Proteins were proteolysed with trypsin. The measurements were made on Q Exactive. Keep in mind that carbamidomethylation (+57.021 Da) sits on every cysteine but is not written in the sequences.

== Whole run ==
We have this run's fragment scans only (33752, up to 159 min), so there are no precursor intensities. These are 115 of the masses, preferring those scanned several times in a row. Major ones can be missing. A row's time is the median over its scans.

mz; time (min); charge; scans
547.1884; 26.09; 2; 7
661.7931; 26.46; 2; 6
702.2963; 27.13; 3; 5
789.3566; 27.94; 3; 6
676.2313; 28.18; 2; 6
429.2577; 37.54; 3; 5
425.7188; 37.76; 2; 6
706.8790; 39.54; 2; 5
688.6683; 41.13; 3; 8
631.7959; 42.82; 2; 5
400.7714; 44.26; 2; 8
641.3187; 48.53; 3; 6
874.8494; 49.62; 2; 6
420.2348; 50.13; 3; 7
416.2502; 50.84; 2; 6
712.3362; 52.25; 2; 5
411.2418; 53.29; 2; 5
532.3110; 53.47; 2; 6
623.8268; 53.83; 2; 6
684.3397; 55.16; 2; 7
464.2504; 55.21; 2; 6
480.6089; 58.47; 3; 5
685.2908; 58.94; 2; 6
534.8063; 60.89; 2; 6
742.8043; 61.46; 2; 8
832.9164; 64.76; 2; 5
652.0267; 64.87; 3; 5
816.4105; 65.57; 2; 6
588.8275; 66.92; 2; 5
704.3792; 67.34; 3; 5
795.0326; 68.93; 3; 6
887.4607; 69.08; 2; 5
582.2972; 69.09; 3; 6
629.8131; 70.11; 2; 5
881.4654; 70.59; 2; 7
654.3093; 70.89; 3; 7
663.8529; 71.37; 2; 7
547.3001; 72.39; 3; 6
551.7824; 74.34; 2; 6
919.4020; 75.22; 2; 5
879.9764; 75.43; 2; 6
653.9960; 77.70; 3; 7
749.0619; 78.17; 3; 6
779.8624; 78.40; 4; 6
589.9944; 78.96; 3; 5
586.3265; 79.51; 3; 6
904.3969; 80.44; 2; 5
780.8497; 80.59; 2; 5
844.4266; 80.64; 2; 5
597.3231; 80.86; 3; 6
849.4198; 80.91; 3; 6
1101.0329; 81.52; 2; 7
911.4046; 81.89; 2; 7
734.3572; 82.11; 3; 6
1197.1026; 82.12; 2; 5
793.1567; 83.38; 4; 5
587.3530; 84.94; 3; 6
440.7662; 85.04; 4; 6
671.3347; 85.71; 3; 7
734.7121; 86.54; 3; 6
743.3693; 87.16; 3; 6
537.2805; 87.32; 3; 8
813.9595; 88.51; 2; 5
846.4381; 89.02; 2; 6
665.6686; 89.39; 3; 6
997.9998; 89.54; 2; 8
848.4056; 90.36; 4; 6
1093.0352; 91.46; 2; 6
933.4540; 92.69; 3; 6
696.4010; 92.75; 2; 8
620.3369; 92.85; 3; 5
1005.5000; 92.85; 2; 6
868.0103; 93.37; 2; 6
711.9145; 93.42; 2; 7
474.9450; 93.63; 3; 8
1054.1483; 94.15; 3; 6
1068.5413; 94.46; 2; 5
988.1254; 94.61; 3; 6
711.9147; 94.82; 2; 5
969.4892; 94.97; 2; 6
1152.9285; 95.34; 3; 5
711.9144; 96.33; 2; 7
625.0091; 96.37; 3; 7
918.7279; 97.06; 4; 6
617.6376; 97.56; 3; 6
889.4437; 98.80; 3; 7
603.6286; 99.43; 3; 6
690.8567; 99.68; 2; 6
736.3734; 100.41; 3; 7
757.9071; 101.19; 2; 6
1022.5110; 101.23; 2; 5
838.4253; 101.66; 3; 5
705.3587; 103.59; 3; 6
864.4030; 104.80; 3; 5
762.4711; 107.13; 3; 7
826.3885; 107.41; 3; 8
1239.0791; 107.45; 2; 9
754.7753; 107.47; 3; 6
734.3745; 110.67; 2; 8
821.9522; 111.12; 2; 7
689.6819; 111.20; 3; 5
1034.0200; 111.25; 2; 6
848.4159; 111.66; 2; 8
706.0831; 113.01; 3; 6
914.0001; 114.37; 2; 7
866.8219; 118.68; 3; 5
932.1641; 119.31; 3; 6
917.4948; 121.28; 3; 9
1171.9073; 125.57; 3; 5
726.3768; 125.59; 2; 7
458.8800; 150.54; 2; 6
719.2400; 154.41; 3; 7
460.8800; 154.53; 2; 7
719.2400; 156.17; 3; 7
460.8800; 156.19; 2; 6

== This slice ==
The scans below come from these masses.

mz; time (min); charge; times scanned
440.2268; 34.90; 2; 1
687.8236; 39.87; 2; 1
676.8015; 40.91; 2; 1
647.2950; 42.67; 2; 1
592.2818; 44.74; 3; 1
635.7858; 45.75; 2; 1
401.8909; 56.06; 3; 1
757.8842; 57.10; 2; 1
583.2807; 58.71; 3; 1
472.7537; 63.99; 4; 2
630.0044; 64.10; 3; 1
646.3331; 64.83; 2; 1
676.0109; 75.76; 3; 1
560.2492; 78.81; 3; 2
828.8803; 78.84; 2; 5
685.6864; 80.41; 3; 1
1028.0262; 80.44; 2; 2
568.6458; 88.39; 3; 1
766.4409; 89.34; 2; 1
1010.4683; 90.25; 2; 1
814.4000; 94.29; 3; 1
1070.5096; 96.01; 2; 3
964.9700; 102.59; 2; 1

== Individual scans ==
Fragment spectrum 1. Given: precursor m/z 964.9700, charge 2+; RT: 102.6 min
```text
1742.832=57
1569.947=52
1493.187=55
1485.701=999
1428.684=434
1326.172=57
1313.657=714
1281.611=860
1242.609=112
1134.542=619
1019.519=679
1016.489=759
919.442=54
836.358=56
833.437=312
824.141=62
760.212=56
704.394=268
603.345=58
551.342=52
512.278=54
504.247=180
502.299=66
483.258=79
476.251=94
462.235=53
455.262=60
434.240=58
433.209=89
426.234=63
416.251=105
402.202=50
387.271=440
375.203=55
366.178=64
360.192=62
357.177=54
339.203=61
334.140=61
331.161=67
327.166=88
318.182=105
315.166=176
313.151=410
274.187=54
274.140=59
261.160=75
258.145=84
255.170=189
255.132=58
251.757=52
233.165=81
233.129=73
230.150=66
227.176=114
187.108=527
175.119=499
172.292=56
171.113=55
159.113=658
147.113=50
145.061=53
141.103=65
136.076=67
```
Interpretation: SVSGLGFFDWETTDLVR
Conf.: almost certain
Labelled peaks: 1485.701 y12, 1281.611 y10, 1019.519 y8, 159.113 a2, 1134.542 y9, 187.108 b2, 175.119 y1, 387.271 y3, 1428.684 y11, 313.151 b4-18, 833.437 y7, 704.394 y6, 315.166 internal SGLG, 318.182 internal LGF, 258.145 internal SGL, 483.258 b6-18, 331.161 b4, 502.299 y4, 426.234 b5-18, 274.140 b3, 603.345 y5, 1742.832 y15, 171.113 internal GL, 375.203 internal GLGF, 274.187 y2, 145.061 internal SG

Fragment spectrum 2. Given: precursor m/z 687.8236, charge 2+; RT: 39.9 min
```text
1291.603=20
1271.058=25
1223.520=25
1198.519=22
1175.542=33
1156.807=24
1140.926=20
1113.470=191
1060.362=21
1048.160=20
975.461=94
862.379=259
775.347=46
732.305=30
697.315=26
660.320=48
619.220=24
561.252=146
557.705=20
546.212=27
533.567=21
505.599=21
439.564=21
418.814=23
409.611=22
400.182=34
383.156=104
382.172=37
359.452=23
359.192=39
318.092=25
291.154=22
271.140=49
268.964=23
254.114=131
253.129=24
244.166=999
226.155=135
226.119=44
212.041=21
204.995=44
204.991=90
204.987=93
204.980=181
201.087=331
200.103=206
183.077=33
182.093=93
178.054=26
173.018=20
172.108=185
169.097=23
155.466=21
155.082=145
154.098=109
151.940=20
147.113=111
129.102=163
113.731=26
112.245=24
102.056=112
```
Interpretation: QAAELSDVSDDPK
Conf.: almost certain
Labelled peaks: 244.166 y2, 201.087 internal AE, 862.379 y8, 200.103 b2, 1113.470 b11-18, 172.108 a2, 129.102 y1-18, 561.252 y5, 226.155 y2-18, 254.114 b3-17, 102.056 imm. E, 147.113 y1, 383.156 b4-17, 975.461 y9, 182.093 b2-18, 271.140 b3, 660.320 y6, 775.347 y7, 359.192 y3, 382.172 b4-18, 400.182 b4, 183.077 b2-17, 1175.542 y11, 697.315 b7-18, 318.092 internal SDD, 253.129 b3-18

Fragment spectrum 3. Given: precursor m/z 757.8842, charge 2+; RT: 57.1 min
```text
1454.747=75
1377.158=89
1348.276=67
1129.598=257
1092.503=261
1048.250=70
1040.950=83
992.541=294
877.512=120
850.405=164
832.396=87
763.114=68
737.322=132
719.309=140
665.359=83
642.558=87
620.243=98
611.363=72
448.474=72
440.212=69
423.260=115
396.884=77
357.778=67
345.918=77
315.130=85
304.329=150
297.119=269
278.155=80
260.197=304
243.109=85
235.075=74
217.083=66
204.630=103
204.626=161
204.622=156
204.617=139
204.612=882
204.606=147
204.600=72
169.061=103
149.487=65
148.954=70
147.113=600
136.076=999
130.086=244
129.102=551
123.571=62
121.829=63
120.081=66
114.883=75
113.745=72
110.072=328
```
Interpretation: EGQAHDVINQYLK
Conf.: almost certain
Labelled peaks: 136.076 imm. Y, 147.113 y1, 129.102 y1-18, 110.072 imm. H, 260.197 y2, 992.541 y8, 297.119 b3-18, 1092.503 b10, 1129.598 y9, 130.086 y1-17, 850.405 b8, 719.309 b7-18, 737.322 b7, 877.512 y7, 423.260 y3, 169.061 b2-18, 620.243 b6-18, 832.396 b8-18, 315.130 b3, 243.109 internal NQ, 665.359 y5

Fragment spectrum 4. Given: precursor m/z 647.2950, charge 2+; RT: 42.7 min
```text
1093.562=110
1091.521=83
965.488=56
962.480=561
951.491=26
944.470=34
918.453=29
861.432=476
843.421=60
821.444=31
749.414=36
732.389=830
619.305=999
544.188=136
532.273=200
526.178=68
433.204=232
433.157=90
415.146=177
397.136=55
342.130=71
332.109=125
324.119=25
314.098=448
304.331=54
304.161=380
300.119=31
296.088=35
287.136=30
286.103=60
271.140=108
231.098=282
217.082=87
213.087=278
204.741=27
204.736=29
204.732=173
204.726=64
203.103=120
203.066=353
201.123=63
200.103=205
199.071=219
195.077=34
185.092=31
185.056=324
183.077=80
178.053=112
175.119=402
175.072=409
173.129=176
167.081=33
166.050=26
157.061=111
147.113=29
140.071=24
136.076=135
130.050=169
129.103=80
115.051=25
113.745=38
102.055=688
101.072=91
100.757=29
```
Interpretation: DSETELSVEER
Conf.: almost certain
Labelled peaks: 619.305 y5, 732.389 y6, 102.055 imm. E, 962.480 y8, 861.432 y7, 314.098 b3-18, 175.072 a2, 175.119 y1, 304.161 y2, 203.066 b2, 185.056 b2-18, 231.098 internal ET, 213.087 internal ET-18, 433.204 y3, 199.071 internal SE-18, 532.273 y4, 415.146 b4-18, 173.129 internal LS-28, 544.188 b5-18, 332.109 b3, 203.103 internal ET-28, 433.157 b4, 217.082 internal SE, 1091.521 y9, 201.123 internal LS, 843.421 y7-18, 944.470 y8-18, 287.136 y2-17

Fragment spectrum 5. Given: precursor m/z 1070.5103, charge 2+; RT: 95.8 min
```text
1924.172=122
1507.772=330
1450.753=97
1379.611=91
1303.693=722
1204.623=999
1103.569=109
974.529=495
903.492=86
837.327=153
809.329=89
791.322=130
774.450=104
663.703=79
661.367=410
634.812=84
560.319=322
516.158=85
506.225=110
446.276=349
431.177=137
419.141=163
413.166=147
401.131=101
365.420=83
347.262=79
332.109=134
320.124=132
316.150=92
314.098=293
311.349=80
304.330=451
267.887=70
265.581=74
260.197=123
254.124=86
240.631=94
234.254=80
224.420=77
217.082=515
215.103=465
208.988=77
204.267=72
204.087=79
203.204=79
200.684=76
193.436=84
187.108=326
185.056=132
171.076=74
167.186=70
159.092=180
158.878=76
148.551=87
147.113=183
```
Interpretation: VDTDSDGFVTEAELTNWIK
Conf.: almost certain
Labelled peaks: 1204.623 y10, 1303.693 y11, 217.082 internal DT, 974.529 y8, 215.103 b2, 661.367 y5, 446.276 y3, 1507.772 y13, 187.108 a2, 560.319 y4, 314.098 internal DTD-18, 147.113 y1, 159.092 imm. W, 419.141 internal DTDS, 837.327 b8, 413.166 b4-18, 431.177 b4, 332.109 internal DTD, 320.124 internal DGF, 260.197 y2, 1103.569 y9, 774.450 y6, 1450.753 y12, 316.150 b3, 809.329 a8, 903.492 y7

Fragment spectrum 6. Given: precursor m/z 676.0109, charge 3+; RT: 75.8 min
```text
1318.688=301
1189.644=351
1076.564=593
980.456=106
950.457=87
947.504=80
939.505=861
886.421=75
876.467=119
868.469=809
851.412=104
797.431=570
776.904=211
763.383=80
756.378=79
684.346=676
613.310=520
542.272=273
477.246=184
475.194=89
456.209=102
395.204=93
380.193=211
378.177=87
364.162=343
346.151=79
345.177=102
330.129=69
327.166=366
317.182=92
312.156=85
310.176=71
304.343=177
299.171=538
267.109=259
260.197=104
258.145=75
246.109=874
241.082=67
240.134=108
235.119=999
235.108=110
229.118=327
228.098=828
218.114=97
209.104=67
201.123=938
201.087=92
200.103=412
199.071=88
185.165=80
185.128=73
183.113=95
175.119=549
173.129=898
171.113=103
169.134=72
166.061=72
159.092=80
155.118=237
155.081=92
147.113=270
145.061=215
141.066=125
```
Interpretation: SGTVEPHELHAALAAFGYR
Conf.: almost certain
Labelled peaks: 235.119 internal PH, 201.123 internal TV, 173.129 internal TV-28, 246.109 b3, 939.505 y9, 228.098 b3-18, 868.469 y8, 684.346 y6, 1076.564 y10, 797.431 y7, 175.119 y1, 613.310 y5, 327.166 b4-18, 1189.644 y11, 364.162 internal EPH, 229.118 internal VE, 1318.688 y12, 542.272 y4, 267.109 internal HE, 145.061 b2, 776.904 y14(2+), 380.193 internal HEL, 477.246 internal PHEL, 240.134 internal GTV-18, 345.177 b4, 456.209 b5-18, 218.114 a3, 183.113 internal TV-18, 395.204 y3, 317.182 a4, 950.457 b9, 378.177 y3-17, 346.151 internal EPH-18, 258.145 internal GTV, 185.128 internal AL, 209.104 internal HA

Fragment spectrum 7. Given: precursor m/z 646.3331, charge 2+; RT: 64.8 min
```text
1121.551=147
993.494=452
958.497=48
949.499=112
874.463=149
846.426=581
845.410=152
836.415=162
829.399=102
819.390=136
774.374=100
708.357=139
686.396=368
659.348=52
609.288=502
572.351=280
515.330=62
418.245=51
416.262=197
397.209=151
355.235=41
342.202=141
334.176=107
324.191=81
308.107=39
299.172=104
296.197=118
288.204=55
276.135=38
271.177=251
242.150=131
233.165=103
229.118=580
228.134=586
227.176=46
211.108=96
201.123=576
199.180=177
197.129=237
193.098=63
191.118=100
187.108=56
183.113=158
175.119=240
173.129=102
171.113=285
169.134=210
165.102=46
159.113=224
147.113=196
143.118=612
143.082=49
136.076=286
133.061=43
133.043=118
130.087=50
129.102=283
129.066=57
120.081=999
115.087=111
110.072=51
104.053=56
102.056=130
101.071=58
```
Interpretation: GLGAFCNGVQLR
Conf.: almost certain
Labelled peaks: 120.081 imm. F, 143.118 a2, 228.134 b3, 846.426 y7, 993.494 y8, 686.396 y6, 171.113 b2, 572.351 y5, 271.177 y2-17, 175.119 y1, 416.262 y3, 1121.551 y10, 242.150 internal QL, 133.043 imm. C(cam), 299.172 b4, 829.399 y7-17, 515.330 y4, 101.071 imm. Q, 129.066 internal GA, 288.204 y2, 308.107 internal FC, 276.135 internal GAF
Likely also present: EVIIQVPDSYK (2+), giving 147.113 y1, 229.118 b2, 342.202 b3, 397.209 y3, 609.288 y5, 708.357 y6, 836.415 y7, 949.499 y8

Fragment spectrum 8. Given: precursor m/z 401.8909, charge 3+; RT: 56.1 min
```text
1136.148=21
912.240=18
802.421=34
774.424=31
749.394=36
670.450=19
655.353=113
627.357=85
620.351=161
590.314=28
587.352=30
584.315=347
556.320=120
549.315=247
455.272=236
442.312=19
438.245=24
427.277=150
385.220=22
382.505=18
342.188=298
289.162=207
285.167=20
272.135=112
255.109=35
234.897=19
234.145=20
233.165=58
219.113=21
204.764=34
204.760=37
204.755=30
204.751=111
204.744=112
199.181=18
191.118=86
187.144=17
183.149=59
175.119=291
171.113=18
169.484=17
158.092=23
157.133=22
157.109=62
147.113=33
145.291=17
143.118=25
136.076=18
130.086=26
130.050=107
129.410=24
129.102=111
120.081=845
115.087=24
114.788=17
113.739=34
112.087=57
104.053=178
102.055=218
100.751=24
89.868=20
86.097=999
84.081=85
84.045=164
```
Interpretation: RQGLEAFINR
Conf.: almost certain
Labelled peaks: 86.097 imm. L/I, 120.081 imm. F, 584.315 b5, 342.188 b3, 175.119 y1, 549.315 y4, 455.272 b4, 102.055 imm. E, 289.162 y2, 84.045 imm. E-18, 620.351 y5, 427.277 a4, 556.320 a5, 655.353 b6, 272.135 y2-17, 191.118 internal AF-28, 627.357 a6, 157.109 y1-18, 112.087 imm. R-17, 749.394 y6, 802.421 b7, 774.424 a7, 143.118 internal GL-28, 438.245 b4-17, 158.092 y1-17, 385.220 y3-17, 219.113 internal AF, 285.167 b2, 171.113 internal GL

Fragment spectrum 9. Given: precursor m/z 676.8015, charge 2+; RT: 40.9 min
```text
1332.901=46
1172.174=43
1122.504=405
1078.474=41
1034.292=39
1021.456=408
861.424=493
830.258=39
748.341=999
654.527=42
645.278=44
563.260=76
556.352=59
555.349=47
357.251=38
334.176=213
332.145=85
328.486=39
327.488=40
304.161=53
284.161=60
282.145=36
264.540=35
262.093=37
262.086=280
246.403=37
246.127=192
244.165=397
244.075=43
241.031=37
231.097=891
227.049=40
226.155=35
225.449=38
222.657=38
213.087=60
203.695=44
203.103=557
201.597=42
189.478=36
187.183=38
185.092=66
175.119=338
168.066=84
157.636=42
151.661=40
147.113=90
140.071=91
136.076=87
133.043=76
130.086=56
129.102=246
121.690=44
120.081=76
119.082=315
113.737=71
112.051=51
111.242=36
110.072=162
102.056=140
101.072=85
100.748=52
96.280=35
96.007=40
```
Interpretation: TETCIANCVER
Conf.: almost certain
Labelled peaks: 748.341 y6, 231.097 b2, 203.103 a2, 861.424 y7, 1021.456 y8, 1122.504 y9, 175.119 y1, 262.086 internal TC, 102.056 imm. E, 332.145 b3, 133.043 imm. C(cam), 563.260 y4, 213.087 b2-18, 304.161 y2, 244.075 internal TC-18

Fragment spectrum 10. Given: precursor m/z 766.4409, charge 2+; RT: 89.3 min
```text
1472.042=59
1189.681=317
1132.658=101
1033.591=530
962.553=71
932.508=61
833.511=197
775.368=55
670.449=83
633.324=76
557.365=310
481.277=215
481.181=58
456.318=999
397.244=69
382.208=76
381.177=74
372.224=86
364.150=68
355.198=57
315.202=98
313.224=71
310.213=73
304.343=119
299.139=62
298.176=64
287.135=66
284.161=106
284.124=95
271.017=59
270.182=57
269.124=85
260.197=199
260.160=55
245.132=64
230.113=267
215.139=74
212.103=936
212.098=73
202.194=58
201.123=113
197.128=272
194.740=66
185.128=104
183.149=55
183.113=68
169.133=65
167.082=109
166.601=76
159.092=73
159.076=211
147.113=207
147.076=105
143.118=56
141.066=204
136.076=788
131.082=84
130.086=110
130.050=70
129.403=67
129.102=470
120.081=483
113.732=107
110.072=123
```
Interpretation: GTALGVAEYLTPVLK
Conf.: almost certain
Labelled peaks: 456.318 y4, 212.103 b3-18, 136.076 imm. Y, 1033.591 y9, 129.102 y1-18, 1189.681 y11, 557.365 y5, 197.128 internal PV, 230.113 b3, 481.277 b6-18, 159.076 b2, 147.113 y1, 141.066 b2-18, 260.197 y2, 833.511 y7, 130.086 y1-17, 185.128 internal AL, 1132.658 y10, 131.082 a2, 670.449 y6, 382.208 b5-18, 215.139 internal LT, 310.213 internal PVL, 962.553 y8, 364.150 internal AEY, 169.133 internal PV-28, 298.176 internal TPV, 270.182 internal LGV

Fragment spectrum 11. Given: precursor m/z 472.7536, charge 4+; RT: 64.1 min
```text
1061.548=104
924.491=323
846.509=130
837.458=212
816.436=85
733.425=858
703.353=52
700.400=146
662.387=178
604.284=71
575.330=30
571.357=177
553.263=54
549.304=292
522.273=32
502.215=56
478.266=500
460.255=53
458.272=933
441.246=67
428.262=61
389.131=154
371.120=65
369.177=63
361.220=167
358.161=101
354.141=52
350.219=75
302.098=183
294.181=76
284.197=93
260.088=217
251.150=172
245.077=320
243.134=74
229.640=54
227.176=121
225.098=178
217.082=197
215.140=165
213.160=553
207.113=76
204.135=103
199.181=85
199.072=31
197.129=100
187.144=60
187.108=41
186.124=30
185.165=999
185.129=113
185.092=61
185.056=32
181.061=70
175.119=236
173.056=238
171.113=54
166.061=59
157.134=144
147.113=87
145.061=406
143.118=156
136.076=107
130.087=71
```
Interpretation: SGDEILVLHSHELPSVR
Conf.: almost certain
Labelled peaks: 458.272 y4, 145.061 b2, 924.491 y8, 175.119 y1, 260.088 b3, 837.458 y7, 302.098 internal GDE, 571.357 y5, 361.220 y3, 389.131 b4, 700.400 y6, 1061.548 y9, 358.161 internal DEI, 350.219 internal VLH, 441.246 y4-17, 371.120 b4-18, 502.215 b5, 229.640 y4(2+), 354.141 internal SHE, 522.273 y9-18(2+)

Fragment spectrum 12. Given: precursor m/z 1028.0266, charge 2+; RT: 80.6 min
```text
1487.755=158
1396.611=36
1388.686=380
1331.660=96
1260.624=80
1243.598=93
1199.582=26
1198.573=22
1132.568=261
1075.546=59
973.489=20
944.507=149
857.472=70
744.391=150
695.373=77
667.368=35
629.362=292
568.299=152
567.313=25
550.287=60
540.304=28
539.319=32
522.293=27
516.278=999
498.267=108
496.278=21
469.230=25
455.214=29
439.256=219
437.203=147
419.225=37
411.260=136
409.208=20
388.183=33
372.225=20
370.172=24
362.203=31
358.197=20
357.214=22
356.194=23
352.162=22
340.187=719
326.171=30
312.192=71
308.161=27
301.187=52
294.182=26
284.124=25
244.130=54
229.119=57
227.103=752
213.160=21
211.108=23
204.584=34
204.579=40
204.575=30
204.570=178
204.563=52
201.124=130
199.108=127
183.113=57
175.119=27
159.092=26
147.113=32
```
Interpretation: EVPELVGAQGMSIDLPGGGTK
Conf.: almost certain
Labelled peaks: 516.278 y6, 227.103 internal PE, 340.187 internal PEL, 1388.686 y15, 629.362 y7, 1132.568 y12, 439.256 internal VPEL, 1487.755 y16, 568.299 b5, 744.391 y8, 944.507 y10, 437.203 b4-18, 201.124 a2, 199.108 internal PE-28, 498.267 y6-18, 1331.660 y14, 1243.598 y13-17, 1260.624 y13, 857.472 y9, 550.287 b5-18, 1075.546 y11, 229.119 b2, 419.225 y5, 667.368 b6, 147.113 y1, 362.203 y4, 326.171 b3, 455.214 b4, 540.304 a5, 308.161 b3-18, 1199.582 b12 M+1, 567.313 internal PELVGA, 370.172 internal PGGGT, 356.194 internal VGAQ, 211.108 b2-18, 1198.573 b12, 496.278 internal PELVG, 213.160 internal LV

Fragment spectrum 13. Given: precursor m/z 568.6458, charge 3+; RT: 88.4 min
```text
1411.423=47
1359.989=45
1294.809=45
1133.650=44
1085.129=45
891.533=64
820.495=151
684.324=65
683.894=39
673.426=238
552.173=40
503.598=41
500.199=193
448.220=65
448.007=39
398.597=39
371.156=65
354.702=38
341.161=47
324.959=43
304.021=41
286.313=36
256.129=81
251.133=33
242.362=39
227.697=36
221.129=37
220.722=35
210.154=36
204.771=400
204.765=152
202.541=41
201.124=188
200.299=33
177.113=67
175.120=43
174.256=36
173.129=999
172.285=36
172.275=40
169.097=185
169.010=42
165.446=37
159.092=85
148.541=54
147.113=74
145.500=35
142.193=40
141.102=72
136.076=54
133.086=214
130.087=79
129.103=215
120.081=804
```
Interpretation: TVPASDEIAFTQALLK
Conf.: highly likely
Labelled peaks: 173.129 a2, 120.081 imm. F, 673.426 y6, 129.103 y1-18, 500.199 internal PASDE, 201.124 b2, 169.097 internal PA, 820.495 y7, 256.129 internal PAS, 130.087 y1-17, 147.113 y1, 141.102 internal PA-28, 448.220 internal AFTQ, 371.156 internal PASD, 891.533 y8, 1133.650 y10

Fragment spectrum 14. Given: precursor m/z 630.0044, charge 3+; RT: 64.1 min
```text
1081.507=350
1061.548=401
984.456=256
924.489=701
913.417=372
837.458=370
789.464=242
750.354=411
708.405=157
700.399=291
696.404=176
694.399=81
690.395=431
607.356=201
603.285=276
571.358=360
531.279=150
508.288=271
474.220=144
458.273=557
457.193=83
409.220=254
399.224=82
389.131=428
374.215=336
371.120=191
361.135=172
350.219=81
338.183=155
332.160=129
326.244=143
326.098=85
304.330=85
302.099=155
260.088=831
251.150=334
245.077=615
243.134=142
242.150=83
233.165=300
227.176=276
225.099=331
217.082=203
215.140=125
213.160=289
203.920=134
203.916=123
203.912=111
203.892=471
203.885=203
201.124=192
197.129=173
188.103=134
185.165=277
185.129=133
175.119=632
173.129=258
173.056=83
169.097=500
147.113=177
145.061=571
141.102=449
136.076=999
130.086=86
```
The same neutral mass as scan 11, in a different charge state and at about the same time. Shared peaks include scan 11's b4, y1, y4, y5, y6, y7, y8 and y9.
Interpretation: SGDEILVLHSHELPSVR
Conf.: almost certain
Labelled peaks: 260.088 b3, 924.489 y8, 175.119 y1, 145.061 b2, 458.273 y4, 389.131 b4, 1061.548 y9, 837.458 y7, 571.358 y5, 700.399 y6, 371.120 b4-18, 361.135 a4, 302.099 internal GDE, 338.183 internal LHS, 531.279 y9(2+), 326.244 internal ILV, 350.219 internal VLH

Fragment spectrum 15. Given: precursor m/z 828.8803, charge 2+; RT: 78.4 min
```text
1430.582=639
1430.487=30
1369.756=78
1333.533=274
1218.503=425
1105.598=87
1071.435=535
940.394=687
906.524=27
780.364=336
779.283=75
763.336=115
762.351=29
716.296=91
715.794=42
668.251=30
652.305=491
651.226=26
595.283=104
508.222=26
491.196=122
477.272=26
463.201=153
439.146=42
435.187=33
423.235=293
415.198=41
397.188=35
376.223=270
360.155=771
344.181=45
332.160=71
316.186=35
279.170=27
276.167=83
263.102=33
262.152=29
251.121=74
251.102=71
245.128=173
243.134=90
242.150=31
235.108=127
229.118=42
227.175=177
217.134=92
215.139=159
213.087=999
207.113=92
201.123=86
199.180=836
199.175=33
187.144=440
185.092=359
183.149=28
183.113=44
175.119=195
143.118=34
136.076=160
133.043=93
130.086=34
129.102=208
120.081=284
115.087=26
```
Interpretation: IIPDFMCQGGDFTR
Conf.: almost certain
Labelled peaks: 213.087 internal PD, 199.180 a2, 360.155 internal PDF, 940.394 y8, 1430.582 y12, 1071.435 y9, 652.305 y6, 1218.503 y10, 185.092 internal PD-28, 780.364 y7, 423.235 y3, 120.081 imm. F, 1333.533 y11, 175.119 y1, 227.175 b2, 235.108 internal DF-28, 491.196 internal PDFM, 763.336 y7-17, 595.283 y5, 133.043 imm. C(cam), 276.167 y2, 779.283 internal PDFMCQ, 715.794 y12(2+), 439.146 internal FMC, 263.102 internal DF, 762.351 y7-18, 651.226 internal PDFMC

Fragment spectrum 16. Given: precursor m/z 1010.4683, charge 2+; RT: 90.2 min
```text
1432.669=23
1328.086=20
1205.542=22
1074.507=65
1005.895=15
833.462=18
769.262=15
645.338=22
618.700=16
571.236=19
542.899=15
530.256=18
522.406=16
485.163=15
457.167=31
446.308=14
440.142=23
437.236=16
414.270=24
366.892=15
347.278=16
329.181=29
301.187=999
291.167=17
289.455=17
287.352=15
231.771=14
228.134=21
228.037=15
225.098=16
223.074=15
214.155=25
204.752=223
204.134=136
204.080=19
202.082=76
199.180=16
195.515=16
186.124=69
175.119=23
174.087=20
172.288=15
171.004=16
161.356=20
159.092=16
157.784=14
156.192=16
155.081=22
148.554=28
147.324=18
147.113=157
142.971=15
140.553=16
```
Interpretation: NSDGTLNLMNWECAIPGK
Conf.: almost certain
Labelled peaks: 301.187 y3, 147.113 y1, 204.134 y2, 202.082 b2, 186.124 y2-18, 1074.507 y9, 457.167 b5-18, 329.181 internal TLN, 414.270 y4, 1432.669 y12, 645.338 y6, 1205.542 y10, 155.081 internal PG, 228.134 internal LN, 174.087 a2, 571.236 b6-17, 159.092 imm. W

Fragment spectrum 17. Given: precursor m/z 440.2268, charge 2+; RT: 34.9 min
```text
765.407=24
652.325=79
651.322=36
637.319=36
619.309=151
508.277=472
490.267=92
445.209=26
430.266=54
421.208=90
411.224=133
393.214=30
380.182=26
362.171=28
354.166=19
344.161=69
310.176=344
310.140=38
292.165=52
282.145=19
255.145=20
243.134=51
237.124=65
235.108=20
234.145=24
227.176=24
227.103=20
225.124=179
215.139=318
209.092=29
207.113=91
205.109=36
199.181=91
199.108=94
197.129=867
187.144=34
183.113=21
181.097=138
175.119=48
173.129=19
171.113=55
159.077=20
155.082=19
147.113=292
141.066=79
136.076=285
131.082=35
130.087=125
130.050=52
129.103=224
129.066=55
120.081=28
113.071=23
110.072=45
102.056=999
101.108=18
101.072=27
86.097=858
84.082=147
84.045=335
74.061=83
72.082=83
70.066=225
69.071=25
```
Interpretation: ELEPTYK
Conf.: highly likely
Labelled peaks: 102.056 a1, 86.097 imm. L/I, 508.277 y4, 310.176 y2, 84.045 imm. E-18, 215.139 a2, 147.113 y1, 136.076 imm. Y, 70.066 imm. P, 129.103 y1-18, 225.124 b2-18, 619.309 y5-18, 84.082 imm. K-17, 181.097 internal PT-18, 411.224 y3, 130.087 y1-17, 199.108 internal PT, 490.267 y4-18, 74.061 imm. T, 344.161 internal PTY-18, 171.113 internal PT-28, 292.165 y2-18, 243.134 b2, 637.319 y5, 393.214 y3-18, 209.092 internal EP-18, 362.171 internal PTY, 227.103 internal EP, 354.166 b3-18, 101.108 imm. K

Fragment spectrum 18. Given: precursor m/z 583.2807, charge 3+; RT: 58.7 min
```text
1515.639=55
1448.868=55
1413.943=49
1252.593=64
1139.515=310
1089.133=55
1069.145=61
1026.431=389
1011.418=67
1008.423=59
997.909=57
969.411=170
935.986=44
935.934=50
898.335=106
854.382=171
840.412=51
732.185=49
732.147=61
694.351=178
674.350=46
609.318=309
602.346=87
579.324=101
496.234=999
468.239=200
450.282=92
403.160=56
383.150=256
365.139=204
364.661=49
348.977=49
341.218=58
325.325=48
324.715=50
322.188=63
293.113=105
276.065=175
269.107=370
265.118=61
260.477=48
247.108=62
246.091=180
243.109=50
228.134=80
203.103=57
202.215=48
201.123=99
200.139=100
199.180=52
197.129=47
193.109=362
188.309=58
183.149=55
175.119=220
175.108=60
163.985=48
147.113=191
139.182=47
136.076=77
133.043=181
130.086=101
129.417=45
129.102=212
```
Interpretation: HMNIILGDCDEFRK
Conf.: almost certain
Labelled peaks: 496.234 b4, 1026.431 y8, 269.107 b2, 1139.515 y9, 609.318 b5, 383.150 b3, 129.102 y1-18, 365.139 b3-18, 468.239 a4, 147.113 y1, 133.043 imm. C(cam), 246.091 internal MN, 694.351 y5, 276.065 internal DC, 854.382 y6, 969.411 y7, 130.086 y1-17, 579.324 y4, 200.139 internal NI-28, 450.282 y3, 228.134 internal NI, 1252.593 y10, 1008.423 y8-18, 341.218 internal NII

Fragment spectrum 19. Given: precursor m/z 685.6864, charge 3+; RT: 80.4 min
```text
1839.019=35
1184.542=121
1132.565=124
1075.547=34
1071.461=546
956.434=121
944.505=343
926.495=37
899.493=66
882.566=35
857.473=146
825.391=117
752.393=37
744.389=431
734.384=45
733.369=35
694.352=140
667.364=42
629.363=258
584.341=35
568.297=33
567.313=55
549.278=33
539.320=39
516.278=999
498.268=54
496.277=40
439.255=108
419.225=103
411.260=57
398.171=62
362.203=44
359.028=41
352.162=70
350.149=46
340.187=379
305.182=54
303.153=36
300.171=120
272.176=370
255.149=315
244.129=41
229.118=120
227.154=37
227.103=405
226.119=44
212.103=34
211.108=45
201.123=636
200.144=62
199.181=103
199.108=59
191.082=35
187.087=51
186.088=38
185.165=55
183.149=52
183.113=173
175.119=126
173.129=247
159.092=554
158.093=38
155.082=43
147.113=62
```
Same neutral mass as scan 12, in a different charge state and at about the same time. Shared peaks include that scan's y5, y6, y7, y8, y9, y10, y11 and y12.
Interpretation: EVPELVGAQGMSIDLPGGGTK
Conf.: almost certain
Labelled peaks: 516.278 y6, 201.123 a2, 744.389 y8, 227.103 internal PE, 340.187 internal PEL, 944.505 y10, 629.363 y7, 857.473 y9, 1132.565 y12, 229.118 b2, 439.255 internal VPEL, 419.225 y5, 147.113 y1, 199.108 internal PE-28, 567.313 internal PELVGA, 305.182 y3, 498.268 y6-18, 211.108 b2-18, 362.203 y4, 155.082 internal PG, 667.364 b6, 496.277 internal PELVG, 158.093 internal QG-28, 186.088 internal QG, 926.495 y10-18, 212.103 internal PGG, 1075.547 y11, 568.297 b5

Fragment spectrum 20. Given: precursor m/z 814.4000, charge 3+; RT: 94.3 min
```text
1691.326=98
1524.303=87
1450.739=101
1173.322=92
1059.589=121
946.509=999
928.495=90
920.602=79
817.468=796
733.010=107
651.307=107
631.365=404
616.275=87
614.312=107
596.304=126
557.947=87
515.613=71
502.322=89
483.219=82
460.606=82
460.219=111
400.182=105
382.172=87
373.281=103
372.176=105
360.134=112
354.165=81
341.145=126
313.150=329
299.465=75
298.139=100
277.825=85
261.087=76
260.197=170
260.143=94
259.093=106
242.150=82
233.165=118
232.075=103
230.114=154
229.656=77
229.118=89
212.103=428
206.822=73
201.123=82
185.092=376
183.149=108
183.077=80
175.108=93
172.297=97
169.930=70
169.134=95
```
Interpretation: GATTSTLCAQYNNLESVEELLK
Conf.: highly likely
Labelled peaks: 946.509 y8, 817.468 y7, 212.103 b3-18, 631.365 y5, 313.150 b4-18, 260.197 y2, 230.114 b3, 1059.589 y9, 360.134 internal CAQ, 614.312 b7-18, 259.093 internal EE, 372.176 internal EEL, 400.182 b5-18, 373.281 y3, 232.075 internal CA, 1450.739 y12, 928.495 y8-18, 229.118 internal VE, 502.322 y4, 201.123 internal VE-28, 354.165 internal EEL-18

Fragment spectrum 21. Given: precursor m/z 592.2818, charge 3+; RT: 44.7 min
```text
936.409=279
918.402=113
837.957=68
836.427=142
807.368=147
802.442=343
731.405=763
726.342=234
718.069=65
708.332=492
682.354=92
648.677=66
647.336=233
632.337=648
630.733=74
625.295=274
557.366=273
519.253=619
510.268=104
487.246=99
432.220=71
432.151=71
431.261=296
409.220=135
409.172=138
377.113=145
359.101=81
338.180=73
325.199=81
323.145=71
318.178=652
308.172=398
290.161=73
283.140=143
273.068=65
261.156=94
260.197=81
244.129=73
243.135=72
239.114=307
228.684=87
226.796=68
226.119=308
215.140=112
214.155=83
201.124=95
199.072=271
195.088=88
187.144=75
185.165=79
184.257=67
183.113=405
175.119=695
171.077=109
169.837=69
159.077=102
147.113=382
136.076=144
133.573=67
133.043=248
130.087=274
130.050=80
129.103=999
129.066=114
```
Interpretation: HTVATDTLECSEIGNK
Conf.: almost certain
Labelled peaks: 129.103 y1-18, 318.178 y3, 708.332 b7-18, 147.113 y1, 239.114 b2, 431.261 y4, 936.409 y8, 130.087 y1-17, 625.295 b6, 133.043 imm. C(cam), 726.342 b7, 647.336 y6, 807.368 y7, 377.113 internal ECS, 409.220 b4, 918.402 y8-18, 510.268 b5, 261.156 y2, 359.101 internal ECS-18, 244.129 y2-17, 338.180 b3

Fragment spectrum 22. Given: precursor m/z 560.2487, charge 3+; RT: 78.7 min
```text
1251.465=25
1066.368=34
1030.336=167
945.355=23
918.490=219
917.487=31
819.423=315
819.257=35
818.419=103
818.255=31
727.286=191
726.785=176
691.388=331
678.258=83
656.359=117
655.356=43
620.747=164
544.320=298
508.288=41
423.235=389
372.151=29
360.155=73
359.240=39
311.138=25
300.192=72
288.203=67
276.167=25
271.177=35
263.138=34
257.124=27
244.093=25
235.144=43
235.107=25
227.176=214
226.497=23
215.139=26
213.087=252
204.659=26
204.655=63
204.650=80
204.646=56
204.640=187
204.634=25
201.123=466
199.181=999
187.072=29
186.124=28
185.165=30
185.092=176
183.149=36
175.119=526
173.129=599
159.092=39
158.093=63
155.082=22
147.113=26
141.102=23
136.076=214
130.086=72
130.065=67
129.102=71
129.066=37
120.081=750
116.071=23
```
Interpretation: IIPDFMCQGGDFTR + a sodium ion in place of a proton (+21.982 Da) (site open)
Conf.: about even
Labelled peaks: 199.181 a2, 120.081 imm. F, 175.119 y1, 423.235 y3, 227.176 b2, 727.286 y12(2+) M+1, 726.785 y12(2+), 620.747 y10(2+), 678.258 y11(2+), 360.155 internal PDF, 158.093 y1-17, 276.167 y2, 945.355 y8-17

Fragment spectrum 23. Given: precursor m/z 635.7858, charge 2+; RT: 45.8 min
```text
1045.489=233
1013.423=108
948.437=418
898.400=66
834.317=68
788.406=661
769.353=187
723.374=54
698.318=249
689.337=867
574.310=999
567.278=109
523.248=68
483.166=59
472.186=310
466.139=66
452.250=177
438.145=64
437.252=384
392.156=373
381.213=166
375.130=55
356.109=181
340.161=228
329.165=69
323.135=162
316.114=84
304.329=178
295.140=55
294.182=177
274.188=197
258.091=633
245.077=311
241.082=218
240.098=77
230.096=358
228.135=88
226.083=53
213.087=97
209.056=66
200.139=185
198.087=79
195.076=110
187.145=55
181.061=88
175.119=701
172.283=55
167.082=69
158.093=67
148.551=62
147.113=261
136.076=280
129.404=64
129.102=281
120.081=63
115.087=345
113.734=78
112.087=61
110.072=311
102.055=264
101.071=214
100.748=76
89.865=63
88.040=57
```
Interpretation: (pyro)-QNPCVDHYVR
Conf.: almost certain
Labelled peaks: 574.310 y4, 689.337 y5, 175.119 y1, 788.406 y6, 258.091 internal PC, 948.437 y7, 437.252 y3, 230.096 internal PC-28, 110.072 imm. H, 472.186 internal PCVD, 136.076 imm. Y, 1045.489 y8, 101.071 imm. Q, 274.188 y2, 323.135 b3, 198.087 a2, 834.317 b7, 523.248 y8(2+), 158.093 y1-17, 466.139 b4-17, 209.056 b2-17, 112.087 imm. R-17, 483.166 b4, 88.040 imm. D, 295.140 a3, 226.083 b2

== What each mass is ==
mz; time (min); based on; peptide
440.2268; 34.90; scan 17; ELEPTYK
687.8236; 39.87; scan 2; QAAELSDVSDDPK
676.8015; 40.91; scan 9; TETCIANCVER
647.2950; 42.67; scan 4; DSETELSVEER
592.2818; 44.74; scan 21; HTVATDTLECSEIGNK
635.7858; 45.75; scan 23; (pyro)-QNPCVDHYVR
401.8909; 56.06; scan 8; RQGLEAFINR
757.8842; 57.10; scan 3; EGQAHDVINQYLK
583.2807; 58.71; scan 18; HMNIILGDCDEFRK
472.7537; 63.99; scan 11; SGDEILVLHSHELPSVR
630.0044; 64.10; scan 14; SGDEILVLHSHELPSVR
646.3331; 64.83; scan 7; GLGAFCNGVQLR
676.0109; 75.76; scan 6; SGTVEPHELHAALAAFGYR
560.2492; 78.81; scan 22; IIPDFMCQGGDFTR with a sodium ion in place of a proton (+21.982 Da) (unlocalised) (only a guess)
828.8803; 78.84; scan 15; IIPDFMCQGGDFTR
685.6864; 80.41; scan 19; EVPELVGAQGMSIDLPGGGTK
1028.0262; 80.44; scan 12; EVPELVGAQGMSIDLPGGGTK
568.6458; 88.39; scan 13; TVPASDEIAFTQALLK
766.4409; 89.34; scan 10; GTALGVAEYLTPVLK
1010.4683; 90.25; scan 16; NSDGTLNLMNWECAIPGK
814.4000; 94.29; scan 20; GATTSTLCAQYNNLESVEELLK
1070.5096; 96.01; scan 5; VDTDSDGFVTEAELTNWIK
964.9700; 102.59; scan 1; SVSGLGFFDWETTDLVR